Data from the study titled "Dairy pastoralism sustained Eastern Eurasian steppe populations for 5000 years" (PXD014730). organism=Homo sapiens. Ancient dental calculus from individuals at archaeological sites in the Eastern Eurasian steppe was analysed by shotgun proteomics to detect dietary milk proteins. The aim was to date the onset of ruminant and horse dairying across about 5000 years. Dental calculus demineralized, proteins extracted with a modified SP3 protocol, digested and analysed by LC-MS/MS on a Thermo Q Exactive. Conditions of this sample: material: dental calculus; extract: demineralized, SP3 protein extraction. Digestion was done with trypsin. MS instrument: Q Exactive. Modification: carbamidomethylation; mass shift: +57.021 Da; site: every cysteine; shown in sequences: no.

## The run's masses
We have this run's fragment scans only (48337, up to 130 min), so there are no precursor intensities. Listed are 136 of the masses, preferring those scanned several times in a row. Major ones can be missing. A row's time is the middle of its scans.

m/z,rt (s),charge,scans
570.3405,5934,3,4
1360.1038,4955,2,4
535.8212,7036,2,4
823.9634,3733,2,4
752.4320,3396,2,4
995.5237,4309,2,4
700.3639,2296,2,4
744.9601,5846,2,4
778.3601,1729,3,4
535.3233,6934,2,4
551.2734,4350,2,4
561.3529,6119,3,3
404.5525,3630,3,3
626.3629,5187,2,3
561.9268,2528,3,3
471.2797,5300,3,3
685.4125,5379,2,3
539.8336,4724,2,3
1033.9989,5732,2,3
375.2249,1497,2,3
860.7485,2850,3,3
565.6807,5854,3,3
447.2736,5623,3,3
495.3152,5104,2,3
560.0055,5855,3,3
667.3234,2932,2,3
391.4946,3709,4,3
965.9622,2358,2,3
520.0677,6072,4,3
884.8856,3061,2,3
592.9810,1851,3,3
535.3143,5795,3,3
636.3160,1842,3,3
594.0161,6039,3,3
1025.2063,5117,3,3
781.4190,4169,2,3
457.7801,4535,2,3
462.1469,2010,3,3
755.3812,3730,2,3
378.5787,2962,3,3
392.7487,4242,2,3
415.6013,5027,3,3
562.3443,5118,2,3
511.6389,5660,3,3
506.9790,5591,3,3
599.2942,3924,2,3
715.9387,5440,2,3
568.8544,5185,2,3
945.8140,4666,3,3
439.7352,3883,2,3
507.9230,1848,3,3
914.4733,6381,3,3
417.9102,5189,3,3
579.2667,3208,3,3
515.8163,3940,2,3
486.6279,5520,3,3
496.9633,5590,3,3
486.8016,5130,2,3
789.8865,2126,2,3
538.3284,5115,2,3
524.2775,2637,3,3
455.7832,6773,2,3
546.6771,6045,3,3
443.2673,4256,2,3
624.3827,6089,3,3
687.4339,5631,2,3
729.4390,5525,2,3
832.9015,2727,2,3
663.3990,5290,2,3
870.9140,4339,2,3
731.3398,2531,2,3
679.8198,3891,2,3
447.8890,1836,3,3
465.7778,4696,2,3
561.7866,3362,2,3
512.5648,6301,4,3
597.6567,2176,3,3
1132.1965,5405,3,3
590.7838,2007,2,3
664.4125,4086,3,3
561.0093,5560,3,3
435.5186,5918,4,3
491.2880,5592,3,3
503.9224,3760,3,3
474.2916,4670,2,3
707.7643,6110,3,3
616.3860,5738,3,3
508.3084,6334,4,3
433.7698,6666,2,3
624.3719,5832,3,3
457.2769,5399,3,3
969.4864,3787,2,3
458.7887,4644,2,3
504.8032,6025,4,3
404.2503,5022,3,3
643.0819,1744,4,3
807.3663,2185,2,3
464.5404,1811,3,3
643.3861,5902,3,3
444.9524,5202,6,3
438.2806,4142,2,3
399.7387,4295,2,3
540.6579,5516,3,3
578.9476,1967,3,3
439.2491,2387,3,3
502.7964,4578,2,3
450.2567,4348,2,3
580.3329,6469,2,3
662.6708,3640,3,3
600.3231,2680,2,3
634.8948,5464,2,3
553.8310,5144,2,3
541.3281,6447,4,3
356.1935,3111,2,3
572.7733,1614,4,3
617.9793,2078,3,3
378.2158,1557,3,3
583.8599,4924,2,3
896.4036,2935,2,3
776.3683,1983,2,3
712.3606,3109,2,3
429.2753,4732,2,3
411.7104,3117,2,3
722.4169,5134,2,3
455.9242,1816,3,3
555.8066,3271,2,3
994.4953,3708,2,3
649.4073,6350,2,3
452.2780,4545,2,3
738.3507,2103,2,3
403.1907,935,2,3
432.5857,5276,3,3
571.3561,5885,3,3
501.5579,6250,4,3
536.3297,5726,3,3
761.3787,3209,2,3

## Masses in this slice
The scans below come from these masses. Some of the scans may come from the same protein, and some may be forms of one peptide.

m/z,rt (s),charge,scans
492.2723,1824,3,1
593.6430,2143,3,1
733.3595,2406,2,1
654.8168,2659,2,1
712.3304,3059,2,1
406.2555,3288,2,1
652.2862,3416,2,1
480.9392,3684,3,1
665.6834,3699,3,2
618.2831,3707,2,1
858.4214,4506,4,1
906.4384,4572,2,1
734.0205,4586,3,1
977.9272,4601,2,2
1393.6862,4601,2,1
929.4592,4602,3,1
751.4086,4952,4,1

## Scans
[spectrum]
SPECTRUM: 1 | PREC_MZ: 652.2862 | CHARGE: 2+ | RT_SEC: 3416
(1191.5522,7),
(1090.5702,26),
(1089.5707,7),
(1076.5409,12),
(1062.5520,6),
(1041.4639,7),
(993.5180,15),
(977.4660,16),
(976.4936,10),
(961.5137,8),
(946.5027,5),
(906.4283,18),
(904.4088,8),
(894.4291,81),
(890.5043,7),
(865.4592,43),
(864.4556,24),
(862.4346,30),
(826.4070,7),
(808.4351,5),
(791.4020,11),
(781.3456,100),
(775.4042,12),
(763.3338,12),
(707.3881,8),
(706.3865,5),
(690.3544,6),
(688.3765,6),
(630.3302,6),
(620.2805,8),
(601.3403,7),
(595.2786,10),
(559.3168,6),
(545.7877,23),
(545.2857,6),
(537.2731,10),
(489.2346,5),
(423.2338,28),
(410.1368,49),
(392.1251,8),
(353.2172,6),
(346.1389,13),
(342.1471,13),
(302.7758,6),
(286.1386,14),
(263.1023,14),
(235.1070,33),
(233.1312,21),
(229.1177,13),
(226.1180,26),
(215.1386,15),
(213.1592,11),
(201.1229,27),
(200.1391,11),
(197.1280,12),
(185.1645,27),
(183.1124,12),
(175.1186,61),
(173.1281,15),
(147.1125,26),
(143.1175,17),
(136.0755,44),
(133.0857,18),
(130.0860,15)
Sequence: DFM[Oxidation]IQ[Deamidated]GGDFTR
Confidence in the match: 0.98
Alternatives: none close
Source protein: Peptidyl-prolyl cis-trans isomerase B (PPIB, P23284)
Annotation:
175.1186: y1
423.2338: y3
595.2786: y5
781.3456: y7
894.4291: y8
1041.4639: y9
263.1023: b2
410.1368: b3
763.3338: y7-18
977.4660: y9-64
346.1389: b3-64
392.1251: b3-18
235.1070: a2
620.2805: prec-64^2

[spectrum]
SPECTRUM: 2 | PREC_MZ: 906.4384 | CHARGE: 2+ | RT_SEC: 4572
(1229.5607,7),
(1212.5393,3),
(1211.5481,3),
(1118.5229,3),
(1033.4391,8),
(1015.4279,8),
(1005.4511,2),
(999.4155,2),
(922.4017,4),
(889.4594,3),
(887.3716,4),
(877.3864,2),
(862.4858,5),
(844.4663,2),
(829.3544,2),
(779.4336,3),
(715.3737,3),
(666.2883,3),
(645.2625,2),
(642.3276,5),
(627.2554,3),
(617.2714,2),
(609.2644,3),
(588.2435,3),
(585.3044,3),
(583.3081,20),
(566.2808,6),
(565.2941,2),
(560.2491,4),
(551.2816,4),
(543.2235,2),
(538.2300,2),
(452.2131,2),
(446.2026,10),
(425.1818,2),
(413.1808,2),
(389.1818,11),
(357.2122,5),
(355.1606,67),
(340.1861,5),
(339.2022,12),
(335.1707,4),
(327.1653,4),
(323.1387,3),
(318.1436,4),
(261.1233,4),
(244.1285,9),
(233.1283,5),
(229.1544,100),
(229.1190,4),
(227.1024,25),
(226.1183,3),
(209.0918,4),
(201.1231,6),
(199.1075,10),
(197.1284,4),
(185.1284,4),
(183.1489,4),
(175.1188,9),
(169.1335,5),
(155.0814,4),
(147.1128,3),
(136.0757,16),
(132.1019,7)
Sequence: FGYGYGPYQPVPEQPL
Confidence in the match: 0.99
Alternatives: none close
Source protein: Statherin (STATH, P02808)
Annotation:
132.1019: y1
229.1544: y2
357.2122: y3
583.3081: y5
779.4336: y7
425.1818: b4
588.2435: b5
645.2625: b6
1033.4391: b9
1229.5607: b11
339.2022: y3-18
340.1861: y3-17
565.2941: y5-18
566.2808: y5-17
627.2554: b6-18
887.3716: b8-18
1015.4279: b9-18
1211.5481: b11-18
1212.5393: b11-17
560.2491: a5
617.2714: a6
1005.4511: a9
155.0814: internal GP
169.1335: internal PV-28
197.1284: internal PV
199.1075: internal PE-28
209.0918: internal PE-18
226.1183: internal QP
227.1024: internal PE
233.1283: internal PY-28
261.1233: internal PY
318.1436: internal YGP
355.1606: internal PEQ
389.1818: internal PYQ
446.2026: internal GPYQ
452.2131: internal PEQP
551.2816: internal PVPEQ
585.3044: internal PYQPV
136.0757: imm Y

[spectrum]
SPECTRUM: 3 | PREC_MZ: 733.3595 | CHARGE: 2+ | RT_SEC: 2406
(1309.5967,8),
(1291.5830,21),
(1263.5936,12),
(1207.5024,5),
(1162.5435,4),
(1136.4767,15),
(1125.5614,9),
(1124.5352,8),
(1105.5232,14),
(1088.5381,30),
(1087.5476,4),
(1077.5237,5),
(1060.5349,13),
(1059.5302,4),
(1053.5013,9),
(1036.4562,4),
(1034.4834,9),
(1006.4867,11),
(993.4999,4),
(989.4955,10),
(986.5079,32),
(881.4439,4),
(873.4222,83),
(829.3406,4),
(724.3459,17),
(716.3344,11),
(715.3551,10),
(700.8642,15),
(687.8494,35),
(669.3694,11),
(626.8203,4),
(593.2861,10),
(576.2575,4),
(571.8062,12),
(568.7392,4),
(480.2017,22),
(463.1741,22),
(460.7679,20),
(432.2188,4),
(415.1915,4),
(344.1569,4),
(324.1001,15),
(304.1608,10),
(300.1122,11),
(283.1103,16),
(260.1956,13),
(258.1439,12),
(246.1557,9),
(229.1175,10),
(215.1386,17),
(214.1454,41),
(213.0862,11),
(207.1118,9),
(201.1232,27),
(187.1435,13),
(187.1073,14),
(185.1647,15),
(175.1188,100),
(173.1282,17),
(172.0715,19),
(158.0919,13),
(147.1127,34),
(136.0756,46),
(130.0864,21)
Sequence: YCRIPACIAGER
Confidence in the match: 0.99
Alternatives: none close
Source protein: Neutrophil defensin 3 (DEFA3, P59666) (or a close relative)
Annotation:
175.1188: y1
304.1608: y2
432.2188: y4
873.4222: y8
986.5079: y9
571.8062: y10^2
324.1001: b2
480.2017: b3
593.2861: b4
1034.4834: b8
1105.5232: b9
1162.5435: b10
1291.5830: b11
158.0919: y1-17
344.1569: y3-17
415.1915: y4-17
463.1741: b3-17
576.2575: b4-17
1006.4867: a8
1077.5237: a9
1263.5936: a11
724.3459: prec-18^2
136.0756: imm Y

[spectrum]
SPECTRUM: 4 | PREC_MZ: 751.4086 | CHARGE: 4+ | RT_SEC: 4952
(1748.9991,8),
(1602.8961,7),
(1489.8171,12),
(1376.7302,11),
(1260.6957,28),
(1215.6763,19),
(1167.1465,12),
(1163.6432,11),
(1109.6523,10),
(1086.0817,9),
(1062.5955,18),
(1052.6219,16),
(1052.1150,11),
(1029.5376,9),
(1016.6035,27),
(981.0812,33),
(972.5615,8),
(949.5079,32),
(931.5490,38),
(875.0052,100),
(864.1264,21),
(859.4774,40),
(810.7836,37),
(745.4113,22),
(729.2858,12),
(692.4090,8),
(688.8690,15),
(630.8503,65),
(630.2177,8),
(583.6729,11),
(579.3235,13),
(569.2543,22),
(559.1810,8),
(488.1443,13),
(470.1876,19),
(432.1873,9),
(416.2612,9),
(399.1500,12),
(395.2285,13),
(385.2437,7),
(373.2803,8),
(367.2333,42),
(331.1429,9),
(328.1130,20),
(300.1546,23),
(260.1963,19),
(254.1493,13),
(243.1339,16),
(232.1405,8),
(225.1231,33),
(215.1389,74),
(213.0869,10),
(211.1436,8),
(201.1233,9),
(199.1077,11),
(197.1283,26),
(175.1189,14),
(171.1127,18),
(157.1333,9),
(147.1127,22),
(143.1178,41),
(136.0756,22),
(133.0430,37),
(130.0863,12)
Sequence: ELGICPDDAAVIPIKNNRFYTIEILK
Confidence in the match: 0.99
Alternatives: none close
Source protein: Prolactin-inducible protein (PIP, P12273)
Annotation:
147.1127: y1
260.1963: y2
373.2803: y3
1748.9991: y14
875.0052: y14^2
583.6729: y14^3
931.5490: y15^2
981.0812: y16^2
1016.6035: y17^2
1052.1150: y18^2
1167.1465: y20^2
1215.6763: y21^2
810.7836: y21^3
864.1264: y22^3
243.1339: b2
300.1546: b3
130.0863: y1-17
972.5615: y16-17^2
225.1231: b2-18
395.2285: b4-18
215.1389: a2
143.1178: internal LG-28
171.1127: internal LG
211.1436: internal IP
213.0869: internal PD
328.1130: internal PDD
331.1429: internal GIC
399.1500: internal PDDA
470.1876: internal PDDAA
488.1443: internal CPDD
569.2543: internal PDDAAV
133.0430: imm C(cam)
136.0756: imm Y
1052.6219: y18^2 13C

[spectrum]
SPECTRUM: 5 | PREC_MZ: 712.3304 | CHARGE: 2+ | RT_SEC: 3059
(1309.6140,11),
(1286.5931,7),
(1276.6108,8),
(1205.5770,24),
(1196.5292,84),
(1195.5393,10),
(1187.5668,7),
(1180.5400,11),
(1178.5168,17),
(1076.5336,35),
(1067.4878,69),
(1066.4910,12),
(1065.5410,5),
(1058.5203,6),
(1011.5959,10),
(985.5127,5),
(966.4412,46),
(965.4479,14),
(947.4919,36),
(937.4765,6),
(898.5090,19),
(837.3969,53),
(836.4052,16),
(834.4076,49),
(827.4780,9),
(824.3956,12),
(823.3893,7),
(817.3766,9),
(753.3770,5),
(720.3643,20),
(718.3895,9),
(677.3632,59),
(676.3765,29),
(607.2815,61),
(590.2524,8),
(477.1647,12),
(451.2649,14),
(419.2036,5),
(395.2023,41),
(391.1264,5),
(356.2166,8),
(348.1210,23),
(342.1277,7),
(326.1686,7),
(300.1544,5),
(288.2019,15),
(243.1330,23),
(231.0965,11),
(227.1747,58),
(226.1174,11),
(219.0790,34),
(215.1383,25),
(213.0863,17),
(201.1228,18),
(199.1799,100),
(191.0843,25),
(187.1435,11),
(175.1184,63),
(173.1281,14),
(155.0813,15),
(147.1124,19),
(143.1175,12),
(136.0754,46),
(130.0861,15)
Sequence: M[Oxidation]AEELKPMDTDK
Confidence in the match: 0.99
Alternatives: none close
Source protein: Protein O-GlcNAcase (OGA, O60502)
Annotation:
147.1124: y1
834.4076: y7
947.4919: y8
1076.5336: y9
1205.5770: y10
1276.6108: y11
219.0790: b2
348.1210: b3
477.1647: b4
590.2524: b5
130.0861: y1-17
817.3766: y7-17
1058.5203: y9-18
1187.5668: y10-18
155.0813: b2-64
191.0843: a2

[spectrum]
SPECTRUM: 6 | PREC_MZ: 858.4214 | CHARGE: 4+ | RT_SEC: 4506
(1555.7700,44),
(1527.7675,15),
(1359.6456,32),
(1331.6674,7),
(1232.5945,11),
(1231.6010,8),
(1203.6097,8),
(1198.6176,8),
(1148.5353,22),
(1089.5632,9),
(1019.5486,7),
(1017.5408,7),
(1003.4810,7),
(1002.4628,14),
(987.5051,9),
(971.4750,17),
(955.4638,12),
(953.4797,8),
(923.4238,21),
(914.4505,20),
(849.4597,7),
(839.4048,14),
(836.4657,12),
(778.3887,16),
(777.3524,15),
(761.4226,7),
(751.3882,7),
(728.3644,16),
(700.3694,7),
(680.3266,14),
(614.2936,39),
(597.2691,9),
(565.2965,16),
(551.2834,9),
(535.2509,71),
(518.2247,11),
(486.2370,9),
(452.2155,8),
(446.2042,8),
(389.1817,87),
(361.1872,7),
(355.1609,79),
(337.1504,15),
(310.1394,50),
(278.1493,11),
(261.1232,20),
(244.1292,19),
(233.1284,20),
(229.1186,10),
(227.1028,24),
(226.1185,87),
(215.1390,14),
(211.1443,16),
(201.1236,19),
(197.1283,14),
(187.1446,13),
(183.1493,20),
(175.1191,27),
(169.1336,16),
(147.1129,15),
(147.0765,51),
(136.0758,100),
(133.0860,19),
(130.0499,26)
Sequence: IGRFGYGYGPYQPVPEQPLYPQPYQPQYQ
Confidence in the match: 0.90
Alternatives: none close
Source protein: Statherin (STATH, P02808)
Annotation:
147.0765: y1
310.1394: y2
535.2509: y4
923.4238: y7
1148.5353: y9
751.3882: b7
914.4505: b8
971.4750: b9
486.2370: b9^2
1359.6456: b12
680.3266: b12^2
1555.7700: b14
778.3887: b14^2
955.4638: b17^2
130.0499: y1-17
518.2247: y4-17
1527.7675: a14
337.1504: internal PEQ-18
355.1609: internal PEQ
389.1817: internal PYQ
446.2042: internal GPYQ
452.2155: internal PEQP
551.2834: internal PVPEQ
565.2965: internal PEQPL
614.2936: internal PQPYQ
728.3644: internal PEQPLY
777.3524: internal PYQPQY
136.0758: imm Y

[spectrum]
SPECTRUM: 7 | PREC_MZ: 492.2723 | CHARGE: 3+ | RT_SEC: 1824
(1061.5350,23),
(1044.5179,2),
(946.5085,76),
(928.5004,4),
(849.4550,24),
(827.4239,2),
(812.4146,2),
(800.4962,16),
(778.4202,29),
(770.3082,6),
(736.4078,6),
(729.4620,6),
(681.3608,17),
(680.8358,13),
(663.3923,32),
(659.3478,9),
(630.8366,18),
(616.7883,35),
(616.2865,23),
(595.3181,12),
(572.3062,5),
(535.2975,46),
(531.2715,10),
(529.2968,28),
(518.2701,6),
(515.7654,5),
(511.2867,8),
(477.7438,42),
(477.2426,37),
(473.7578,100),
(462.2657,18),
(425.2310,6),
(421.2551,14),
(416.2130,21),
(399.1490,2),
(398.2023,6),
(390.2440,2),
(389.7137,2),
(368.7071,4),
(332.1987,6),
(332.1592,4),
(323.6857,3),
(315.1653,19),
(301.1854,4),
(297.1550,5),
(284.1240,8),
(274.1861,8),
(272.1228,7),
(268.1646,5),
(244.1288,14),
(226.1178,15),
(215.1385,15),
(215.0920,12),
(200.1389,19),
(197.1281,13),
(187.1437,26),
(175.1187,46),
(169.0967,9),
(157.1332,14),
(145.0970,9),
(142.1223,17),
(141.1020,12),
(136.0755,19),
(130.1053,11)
Sequence: LTAKDFADIPN[Deamidated]LR
Confidence in the match: 0.65
Alternatives: none close
Source protein: Mimecan (OGN, P20774), if the peptide is right
Annotation:
175.1187: y1
946.5085: y8
473.7578: y8^2
1061.5350: y9
531.2715: y9^2
595.3181: y10^2
630.8366: y11^2
681.3608: y12^2
215.1385: b2
529.2968: b5
928.5004: y8-18
1044.5179: y9-17
197.1281: b2-18
268.1646: b3-18
511.2867: b5-18
659.3478: b6-17
187.1437: a2

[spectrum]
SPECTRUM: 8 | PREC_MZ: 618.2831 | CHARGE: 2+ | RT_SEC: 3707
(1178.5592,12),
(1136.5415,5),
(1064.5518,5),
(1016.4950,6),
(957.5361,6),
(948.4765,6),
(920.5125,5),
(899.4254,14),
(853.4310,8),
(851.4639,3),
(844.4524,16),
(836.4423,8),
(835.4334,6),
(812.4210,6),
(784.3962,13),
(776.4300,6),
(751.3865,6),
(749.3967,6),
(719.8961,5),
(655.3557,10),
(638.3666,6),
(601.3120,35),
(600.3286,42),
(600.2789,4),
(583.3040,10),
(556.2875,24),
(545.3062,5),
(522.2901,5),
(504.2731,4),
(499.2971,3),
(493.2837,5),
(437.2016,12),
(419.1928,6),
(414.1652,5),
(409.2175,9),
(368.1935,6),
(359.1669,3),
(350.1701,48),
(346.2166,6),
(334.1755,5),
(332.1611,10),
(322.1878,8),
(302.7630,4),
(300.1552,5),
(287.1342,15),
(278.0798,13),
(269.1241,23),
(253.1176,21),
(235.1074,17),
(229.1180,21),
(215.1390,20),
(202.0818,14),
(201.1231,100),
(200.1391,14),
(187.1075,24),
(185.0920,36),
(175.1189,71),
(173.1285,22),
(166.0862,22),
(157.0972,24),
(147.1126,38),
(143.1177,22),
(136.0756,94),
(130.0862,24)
Sequence: no confident match

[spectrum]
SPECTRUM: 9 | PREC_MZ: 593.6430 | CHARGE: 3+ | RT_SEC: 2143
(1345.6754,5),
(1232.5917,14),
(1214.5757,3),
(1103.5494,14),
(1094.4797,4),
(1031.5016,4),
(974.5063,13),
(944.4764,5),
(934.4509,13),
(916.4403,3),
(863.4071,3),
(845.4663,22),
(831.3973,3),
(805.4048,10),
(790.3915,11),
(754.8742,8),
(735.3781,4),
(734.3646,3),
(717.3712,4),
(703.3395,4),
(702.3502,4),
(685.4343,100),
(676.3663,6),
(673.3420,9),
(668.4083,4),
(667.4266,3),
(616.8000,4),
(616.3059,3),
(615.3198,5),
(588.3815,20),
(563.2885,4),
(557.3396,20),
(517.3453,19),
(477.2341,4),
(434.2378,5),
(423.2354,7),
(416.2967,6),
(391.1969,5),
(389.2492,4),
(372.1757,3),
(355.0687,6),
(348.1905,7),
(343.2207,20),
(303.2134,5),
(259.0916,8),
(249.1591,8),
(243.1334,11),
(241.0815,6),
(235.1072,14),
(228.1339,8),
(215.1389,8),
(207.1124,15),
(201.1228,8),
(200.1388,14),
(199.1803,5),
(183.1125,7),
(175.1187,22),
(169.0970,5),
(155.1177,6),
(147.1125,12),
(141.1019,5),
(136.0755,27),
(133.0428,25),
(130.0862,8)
Sequence: AKAYLEEECPATLRK
Confidence in the match: 0.99
Alternatives: none close
Source protein: Zinc-alpha-2-glycoprotein (AZGP1, P25311)
Annotation:
147.1125: y1
303.2134: y2
416.2967: y3
517.3453: y4
588.3815: y5
685.4343: y6
343.2207: y6^2
845.4663: y7
423.2354: y7^2
974.5063: y8
1103.5494: y9
1232.5917: y10
616.8000: y10^2
1345.6754: y11
673.3420: y11^2
754.8742: y12^2
790.3915: y13^2
200.1388: b2
434.2378: b4
676.3663: b6
805.4048: b7
934.4509: b8
1094.4797: b9
130.0862: y1-17
667.4266: y6-18
668.4083: y6-17
1214.5757: y10-18
183.1125: b2-17
916.4403: b8-18
141.1019: internal PA-28
169.0970: internal PA
207.1124: internal AY-28
215.1389: internal TL
235.1072: internal AY
241.0815: internal EE-18
243.1334: internal LE
259.0916: internal EE
348.1905: internal AYL
372.1757: internal LEE
477.2341: internal AYLE
133.0428: imm C(cam)
136.0755: imm Y

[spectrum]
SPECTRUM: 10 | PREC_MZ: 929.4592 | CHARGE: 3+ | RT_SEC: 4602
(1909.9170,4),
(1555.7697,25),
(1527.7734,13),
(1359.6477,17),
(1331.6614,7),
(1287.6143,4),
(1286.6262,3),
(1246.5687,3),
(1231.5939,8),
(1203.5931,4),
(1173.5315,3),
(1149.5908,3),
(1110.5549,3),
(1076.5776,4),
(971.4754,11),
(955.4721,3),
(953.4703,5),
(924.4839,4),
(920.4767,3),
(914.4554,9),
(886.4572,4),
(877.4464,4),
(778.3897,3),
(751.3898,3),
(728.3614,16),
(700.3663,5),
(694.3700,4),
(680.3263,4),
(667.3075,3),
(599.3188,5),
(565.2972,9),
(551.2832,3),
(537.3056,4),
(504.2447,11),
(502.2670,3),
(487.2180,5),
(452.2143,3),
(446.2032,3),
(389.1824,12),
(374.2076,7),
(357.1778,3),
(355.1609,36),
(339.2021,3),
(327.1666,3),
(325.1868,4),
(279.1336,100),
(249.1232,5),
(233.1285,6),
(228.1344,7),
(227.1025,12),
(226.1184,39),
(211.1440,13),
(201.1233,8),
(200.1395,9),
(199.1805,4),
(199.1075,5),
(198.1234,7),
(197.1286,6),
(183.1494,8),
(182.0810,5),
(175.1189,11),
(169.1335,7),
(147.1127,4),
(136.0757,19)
Against scan 6, this peptide measures about 644.30 Da lighter. Shared peaks include that scan's b7, b8, b9, b12, b12^2, b14, b14^2 and b17^2. Moved by the same mass: scan 6's y9 to 504.2447 (y4 here).
Sequence: IGRFGYGYGPYQPVPEQPLYPQPY
Confidence in the match: 0.99
Alternatives: none close
Source protein: Statherin (STATH, P02808)
Annotation:
182.0810: y1
279.1336: y2
504.2447: y4
667.3075: y5
877.4464: y7
694.3700: b6
751.3898: b7
914.4554: b8
971.4754: b9
1231.5939: b11
1359.6477: b12
680.3263: b12^2
1555.7697: b14
778.3897: b14^2
1909.9170: b17
955.4721: b17^2
389.1824: y3-18
487.2180: y4-17
953.4703: b9-18
886.4572: a8
1203.5931: a11
1331.6614: a12
1527.7734: a14
169.1335: internal PV-28
183.1494: internal PL-28
197.1286: internal PV
198.1234: internal QP-28
199.1075: internal PE-28
211.1440: internal PL
226.1184: internal QP
227.1025: internal PE
325.1868: internal QPV
339.2021: internal QPL
355.1609: internal PEQ
374.2076: internal PLY
446.2032: internal GPYQ
452.2143: internal PEQP
502.2670: internal QPLY
551.2832: internal PVPEQ
565.2972: internal PEQPL
599.3188: internal PLYPQ
728.3614: internal PEQPLY
136.0757: imm Y

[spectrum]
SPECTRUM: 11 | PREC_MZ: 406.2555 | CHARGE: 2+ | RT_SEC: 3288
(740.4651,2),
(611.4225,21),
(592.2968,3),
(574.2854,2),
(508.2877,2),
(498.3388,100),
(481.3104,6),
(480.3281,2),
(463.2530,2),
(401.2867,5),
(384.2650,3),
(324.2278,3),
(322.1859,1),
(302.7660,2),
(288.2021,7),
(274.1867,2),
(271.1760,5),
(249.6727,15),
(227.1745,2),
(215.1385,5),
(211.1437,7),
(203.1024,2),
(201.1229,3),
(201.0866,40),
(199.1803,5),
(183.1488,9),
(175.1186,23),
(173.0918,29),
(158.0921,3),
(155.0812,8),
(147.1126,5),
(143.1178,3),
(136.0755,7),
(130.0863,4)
Sequence: AQ[Deamidated]IPILR
Confidence in the match: 0.99
Alternatives: none close
Source protein: Apolipoprotein B-100 (APOB, P04114)
Annotation:
175.1186: y1
288.2021: y2
401.2867: y3
498.3388: y4
249.6727: y4^2
611.4225: y5
740.4651: y6
201.0866: b2
158.0921: y1-17
271.1760: y2-17
480.3281: y4-18
481.3104: y4-17
173.0918: a2
183.1488: internal IP-28
199.1803: internal IL-28
211.1437: internal IP
227.1745: internal IL
324.2278: internal IPI

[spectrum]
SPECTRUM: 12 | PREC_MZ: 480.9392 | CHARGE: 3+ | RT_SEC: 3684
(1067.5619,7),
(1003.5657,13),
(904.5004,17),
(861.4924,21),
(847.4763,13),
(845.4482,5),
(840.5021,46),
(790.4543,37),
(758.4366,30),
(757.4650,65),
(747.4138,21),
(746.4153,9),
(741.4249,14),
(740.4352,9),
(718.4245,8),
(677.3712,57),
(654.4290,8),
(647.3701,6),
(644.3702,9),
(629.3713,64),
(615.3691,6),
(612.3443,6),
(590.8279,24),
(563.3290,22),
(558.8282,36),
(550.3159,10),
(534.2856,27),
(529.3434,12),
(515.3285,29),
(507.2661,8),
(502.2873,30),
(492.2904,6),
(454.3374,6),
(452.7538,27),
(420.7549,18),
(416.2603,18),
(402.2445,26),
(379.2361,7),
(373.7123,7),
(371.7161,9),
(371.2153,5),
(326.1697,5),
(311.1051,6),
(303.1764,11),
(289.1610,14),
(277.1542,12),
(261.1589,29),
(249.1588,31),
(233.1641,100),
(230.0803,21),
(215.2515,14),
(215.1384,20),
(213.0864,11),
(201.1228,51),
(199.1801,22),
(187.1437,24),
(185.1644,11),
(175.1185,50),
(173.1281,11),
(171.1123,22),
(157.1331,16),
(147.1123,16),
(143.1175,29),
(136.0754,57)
Sequence: FLLYM[Oxidation]KNLLNR
Confidence in the match: 0.99
Alternatives: none close
Source protein: Mucin-7 (MUC7, Q8TAX7)
Annotation:
175.1185: y1
289.1610: y2
402.2445: y3
515.3285: y4
629.3713: y5
757.4650: y6
379.2361: y6^2
904.5004: y7
452.7538: y7^2
1067.5619: y8
534.2856: y8^2
590.8279: y9^2
647.3701: y10^2
261.1589: b2
612.3443: y5-17
740.4352: y6-17
840.5021: y7-64
420.7549: y7-64^2
1003.5657: y8-64
502.2873: y8-64^2
558.8282: y9-64^2
615.3691: y10-64^2
233.1641: a2
249.1588: internal LY-28
277.1542: internal LY
311.1051: internal YM[Oxidation]
136.0754: imm Y

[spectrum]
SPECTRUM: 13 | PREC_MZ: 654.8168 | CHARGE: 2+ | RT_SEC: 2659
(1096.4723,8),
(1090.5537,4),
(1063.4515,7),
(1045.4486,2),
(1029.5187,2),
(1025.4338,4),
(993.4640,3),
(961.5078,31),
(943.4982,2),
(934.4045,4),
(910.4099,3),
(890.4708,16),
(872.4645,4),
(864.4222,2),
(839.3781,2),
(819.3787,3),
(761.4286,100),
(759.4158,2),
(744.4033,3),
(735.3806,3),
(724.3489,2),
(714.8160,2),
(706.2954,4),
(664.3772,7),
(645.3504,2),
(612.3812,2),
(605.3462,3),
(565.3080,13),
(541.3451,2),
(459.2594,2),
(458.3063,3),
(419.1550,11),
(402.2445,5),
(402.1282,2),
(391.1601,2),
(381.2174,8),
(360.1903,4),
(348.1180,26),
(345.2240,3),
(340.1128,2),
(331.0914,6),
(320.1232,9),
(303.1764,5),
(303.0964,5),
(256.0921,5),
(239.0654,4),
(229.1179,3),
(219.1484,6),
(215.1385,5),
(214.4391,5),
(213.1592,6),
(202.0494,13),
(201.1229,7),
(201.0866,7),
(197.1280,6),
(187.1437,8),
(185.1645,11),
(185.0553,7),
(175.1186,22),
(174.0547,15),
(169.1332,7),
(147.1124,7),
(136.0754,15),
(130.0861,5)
Sequence: W[Dioxidation]EAEPVYVQR
Confidence in the match: 0.90
Alternatives: none close
Source protein: Zinc-alpha-2-glycoprotein (AZGP1, P25311)
Annotation:
175.1186: y1
303.1764: y2
402.2445: y3
565.3080: y4
664.3772: y5
761.4286: y6
381.2174: y6^2
890.4708: y7
961.5078: y8
1090.5537: y9
348.1180: b2
419.1550: b3
744.4033: y6-17
872.4645: y7-18
943.4982: y8-18
320.1232: a2
391.1601: a3
169.1332: internal PV-28
197.1280: internal PV
201.0866: internal EA
360.1903: internal PVY
459.2594: internal PVYV
136.0754: imm Y

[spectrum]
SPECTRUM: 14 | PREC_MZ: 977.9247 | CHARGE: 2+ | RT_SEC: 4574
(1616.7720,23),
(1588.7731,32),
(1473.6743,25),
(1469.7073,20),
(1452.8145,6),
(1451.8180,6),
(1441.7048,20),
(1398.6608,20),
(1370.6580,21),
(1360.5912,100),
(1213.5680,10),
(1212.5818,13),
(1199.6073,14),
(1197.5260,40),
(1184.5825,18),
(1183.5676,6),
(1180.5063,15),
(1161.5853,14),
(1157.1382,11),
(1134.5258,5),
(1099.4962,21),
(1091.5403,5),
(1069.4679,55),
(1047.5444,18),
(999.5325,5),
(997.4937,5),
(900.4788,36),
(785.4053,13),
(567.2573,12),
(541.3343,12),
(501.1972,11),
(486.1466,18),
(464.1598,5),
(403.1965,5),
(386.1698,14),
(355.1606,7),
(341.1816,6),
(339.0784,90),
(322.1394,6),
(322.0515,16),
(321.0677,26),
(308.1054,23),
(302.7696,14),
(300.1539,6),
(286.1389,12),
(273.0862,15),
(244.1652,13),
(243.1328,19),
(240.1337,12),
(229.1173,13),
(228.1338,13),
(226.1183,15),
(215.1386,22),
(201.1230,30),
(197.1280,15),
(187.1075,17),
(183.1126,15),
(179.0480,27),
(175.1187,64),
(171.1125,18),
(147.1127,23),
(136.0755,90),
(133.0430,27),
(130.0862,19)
Sequence: YGTCIYQGRLWAFCC
Confidence in the match: 0.99
Alternatives: none close
Source protein: Neutrophil defensin 3 (DEFA3, P59666) (or a close relative)
Annotation:
179.0480: y1
339.0784: y2
486.1466: y3
1069.4679: y8
1197.5260: y9
1360.5912: y10
1473.6743: y11
322.1394: b3
1099.4962: b9
1212.5818: b10
1398.6608: b11
1469.7073: b12
1616.7720: b13
321.0677: y2-18
1180.5063: y9-17
464.1598: b4-18
1184.5825: a10
1370.6580: a11
1441.7048: a12
1588.7731: a13
308.1054: internal FC
133.0430: imm C(cam)
136.0755: imm Y

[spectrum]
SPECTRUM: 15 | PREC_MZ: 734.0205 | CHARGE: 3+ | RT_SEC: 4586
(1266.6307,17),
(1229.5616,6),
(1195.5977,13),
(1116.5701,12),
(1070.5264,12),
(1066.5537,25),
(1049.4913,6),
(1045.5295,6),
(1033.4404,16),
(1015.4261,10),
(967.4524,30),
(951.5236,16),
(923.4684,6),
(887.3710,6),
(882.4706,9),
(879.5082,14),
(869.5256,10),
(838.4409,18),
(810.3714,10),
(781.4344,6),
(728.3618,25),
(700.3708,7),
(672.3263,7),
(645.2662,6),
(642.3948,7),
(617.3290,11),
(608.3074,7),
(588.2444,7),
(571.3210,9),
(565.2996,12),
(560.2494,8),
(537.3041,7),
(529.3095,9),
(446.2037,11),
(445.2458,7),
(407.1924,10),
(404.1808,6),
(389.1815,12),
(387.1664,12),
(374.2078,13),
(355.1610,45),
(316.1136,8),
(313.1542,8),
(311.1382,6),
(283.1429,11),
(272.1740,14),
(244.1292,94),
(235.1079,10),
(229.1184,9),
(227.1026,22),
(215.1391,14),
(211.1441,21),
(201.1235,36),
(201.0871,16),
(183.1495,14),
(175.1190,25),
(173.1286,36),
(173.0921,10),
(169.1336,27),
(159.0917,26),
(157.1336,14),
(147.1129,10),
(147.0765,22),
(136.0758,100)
Compared with scan 2, this peptide measures about 388.18 Da heavier. Shared peaks include that scan's b5, b6, b9 and b11. Moved by the same mass: scan 2's y2 to 617.3290 (y5 here).
Sequence: FGYGYGPYQPVPEQPLYPQ
Confidence in the match: 0.90
Alternatives: none close
Source protein: Statherin (STATH, P02808)
Annotation:
147.0765: y1
244.1292: y2
407.1924: y3
617.3290: y5
588.2444: b5
645.2662: b6
1033.4404: b9
1229.5616: b11
227.1026: y2-17
389.1815: y3-18
728.3618: y6-17
887.3710: b8-18
1015.4261: b9-18
560.2494: a5
355.1610: internal PEQ
374.2078: internal PLY
446.2037: internal GPYQ
565.2996: internal PEQPL
136.0758: imm Y

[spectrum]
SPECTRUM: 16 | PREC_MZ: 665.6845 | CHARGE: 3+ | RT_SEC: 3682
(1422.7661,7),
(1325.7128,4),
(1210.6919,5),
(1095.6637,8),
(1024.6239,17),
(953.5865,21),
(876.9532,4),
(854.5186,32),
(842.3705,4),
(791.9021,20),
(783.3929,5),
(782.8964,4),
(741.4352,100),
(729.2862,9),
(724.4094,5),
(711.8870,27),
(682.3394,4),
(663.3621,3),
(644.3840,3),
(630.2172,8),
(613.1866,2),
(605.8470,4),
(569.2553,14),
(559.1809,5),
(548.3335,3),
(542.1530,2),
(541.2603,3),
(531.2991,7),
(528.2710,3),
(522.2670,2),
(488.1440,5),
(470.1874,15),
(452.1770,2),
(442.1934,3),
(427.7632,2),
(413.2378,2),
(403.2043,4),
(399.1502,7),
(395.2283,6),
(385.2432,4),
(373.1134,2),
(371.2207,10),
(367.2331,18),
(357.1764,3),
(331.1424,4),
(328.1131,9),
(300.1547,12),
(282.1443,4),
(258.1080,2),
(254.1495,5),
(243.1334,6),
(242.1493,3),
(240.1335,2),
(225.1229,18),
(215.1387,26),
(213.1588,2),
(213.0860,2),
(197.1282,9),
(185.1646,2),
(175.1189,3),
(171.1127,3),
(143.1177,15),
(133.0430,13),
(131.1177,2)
Relative to scan 4, the neutral mass is about 1007.57 Da lighter. Shared peaks include that scan's b2 and b3. Moved by the same mass, divided by the ion's charge: scan 4's y14 to 741.4352 (y6 here), y14^2 to 371.2207 (y6^2 here), y15^2 to 427.7632 (y7^2 here), y18^2 to 548.3335 (y10^2 here), y20^2 to 663.3621 (y12^2 here).
Sequence: ELGICPDDAAVIPIKNNR
Confidence in the match: 0.99
Alternatives: none close
Source protein: Prolactin-inducible protein (PIP, P12273)
Annotation:
175.1189: y1
403.2043: y3
531.2991: y4
644.3840: y5
741.4352: y6
371.2207: y6^2
854.5186: y7
427.7632: y7^2
953.5865: y8
1024.6239: y9
1095.6637: y10
548.3335: y10^2
1210.6919: y11
605.8470: y11^2
1325.7128: y12
663.3621: y12^2
1422.7661: y13
711.8870: y13^2
791.9021: y14^2
876.9532: y16^2
243.1334: b2
300.1547: b3
413.2378: b4
724.4094: y6-17
782.8964: y14-18^2
783.3929: y14-17^2
225.1229: b2-18
282.1443: b3-18
395.2283: b4-18
215.1387: a2
385.2432: a4
143.1177: internal LG-28
171.1127: internal LG
185.1646: internal VI-28
213.0860: internal PD
213.1588: internal VI
242.1493: internal AAV
258.1080: internal DAA
328.1131: internal PDD
331.1424: internal GIC
357.1764: internal DAAV
399.1502: internal PDDA
470.1874: internal PDDAA
488.1440: internal CPDD
569.2553: internal PDDAAV
133.0430: imm C(cam)

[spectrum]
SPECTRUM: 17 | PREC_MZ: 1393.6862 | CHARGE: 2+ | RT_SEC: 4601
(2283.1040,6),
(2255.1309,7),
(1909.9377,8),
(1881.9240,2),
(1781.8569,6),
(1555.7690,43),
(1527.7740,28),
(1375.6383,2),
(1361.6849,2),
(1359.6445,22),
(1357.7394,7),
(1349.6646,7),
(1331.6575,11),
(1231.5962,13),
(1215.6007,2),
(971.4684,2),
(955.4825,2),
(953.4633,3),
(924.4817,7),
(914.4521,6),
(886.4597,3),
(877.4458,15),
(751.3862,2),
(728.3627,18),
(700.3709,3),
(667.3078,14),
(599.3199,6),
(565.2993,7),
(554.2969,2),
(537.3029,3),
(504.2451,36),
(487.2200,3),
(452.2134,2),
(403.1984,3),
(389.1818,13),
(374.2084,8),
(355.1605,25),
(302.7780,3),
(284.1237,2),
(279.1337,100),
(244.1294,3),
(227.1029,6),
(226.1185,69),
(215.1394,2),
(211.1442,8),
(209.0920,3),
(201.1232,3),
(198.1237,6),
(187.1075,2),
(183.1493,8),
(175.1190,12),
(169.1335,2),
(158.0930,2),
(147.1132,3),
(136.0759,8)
Same neutral mass as scan 10, at another charge and at about the same time. Shared peaks include that scan's b11, b12, b14, b17, y2, y4, y5 and y7.
Sequence: IGRFGYGYGPYQPVPEQPLYPQPY
Confidence in the match: 0.90
Alternatives: none close
Source protein: Statherin (STATH, P02808)
Annotation:
279.1337: y2
504.2451: y4
667.3078: y5
877.4458: y7
751.3862: b7
914.4521: b8
971.4684: b9
1231.5962: b11
1359.6445: b12
1555.7690: b14
1781.8569: b16
1909.9377: b17
2283.1040: b20
389.1818: y3-18
487.2200: y4-17
953.4633: b9-18
886.4597: a8
1331.6575: a12
1527.7740: a14
1881.9240: a17
2255.1309: a20
183.1493: internal PL-28
198.1237: internal QP-28
209.0920: internal PE-18
211.1442: internal PL
226.1185: internal QP
227.1029: internal PE
355.1605: internal PEQ
374.2084: internal PLY
452.2134: internal PEQP
565.2993: internal PEQPL
599.3199: internal PLYPQ
728.3627: internal PEQPLY
136.0759: imm Y

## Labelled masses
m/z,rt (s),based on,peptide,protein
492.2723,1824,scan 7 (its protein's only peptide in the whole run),LTAKDFADIPN[Deamidated]LR (uncertain),"OGN, if the peptide is right (rests on one peptide)"
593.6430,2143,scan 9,AKAYLEEECPATLRK,AZGP1
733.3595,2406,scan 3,YCRIPACIAGER,DEFA3 (or a close relative)
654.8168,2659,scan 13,W[Dioxidation]EAEPVYVQR,AZGP1
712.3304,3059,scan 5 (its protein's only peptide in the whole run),M[Oxidation]AEELKPMDTDK,OGA (rests on one peptide)
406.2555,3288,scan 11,AQ[Deamidated]IPILR,APOB
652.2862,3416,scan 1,DFM[Oxidation]IQ[Deamidated]GGDFTR,PPIB
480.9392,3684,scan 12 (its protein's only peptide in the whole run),FLLYM[Oxidation]KNLLNR,MUC7 (rests on one peptide)
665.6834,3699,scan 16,ELGICPDDAAVIPIKNNR,PIP
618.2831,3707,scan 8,unlabelled,-
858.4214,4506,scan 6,IGRFGYGYGPYQPVPEQPLYPQPYQPQYQ,STATH
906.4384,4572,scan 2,FGYGYGPYQPVPEQPL,STATH
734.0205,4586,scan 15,FGYGYGPYQPVPEQPLYPQ,STATH
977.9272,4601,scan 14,YGTCIYQGRLWAFCC,DEFA3 (or a close relative)
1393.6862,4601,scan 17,IGRFGYGYGPYQPVPEQPLYPQPY,STATH
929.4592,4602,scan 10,IGRFGYGYGPYQPVPEQPLYPQPY,STATH
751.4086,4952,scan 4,ELGICPDDAAVIPIKNNRFYTIEILK,PIP

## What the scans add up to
- Scans 2, 6, 10, 15 and 17: 4 peptides of Statherin (STATH, P02808). These scans cover residues 30-58 of its 62 residues.
- Scans 3 and 14: 2 peptides of Neutrophil defensin 3 (DEFA3, P59666). These scans cover residues 67-78 and 80-94 of its 94 residues. Each could also come from a close relative.
- Scans 4 and 16: 2 peptides of Prolactin-inducible protein (PIP, P12273). These scans cover residues 119-144 of its 146 residues.
- Scans 9 and 13: 2 peptides of Zinc-alpha-2-glycoprotein (AZGP1, P25311). These scans cover residues 168-192 of its 298 residues.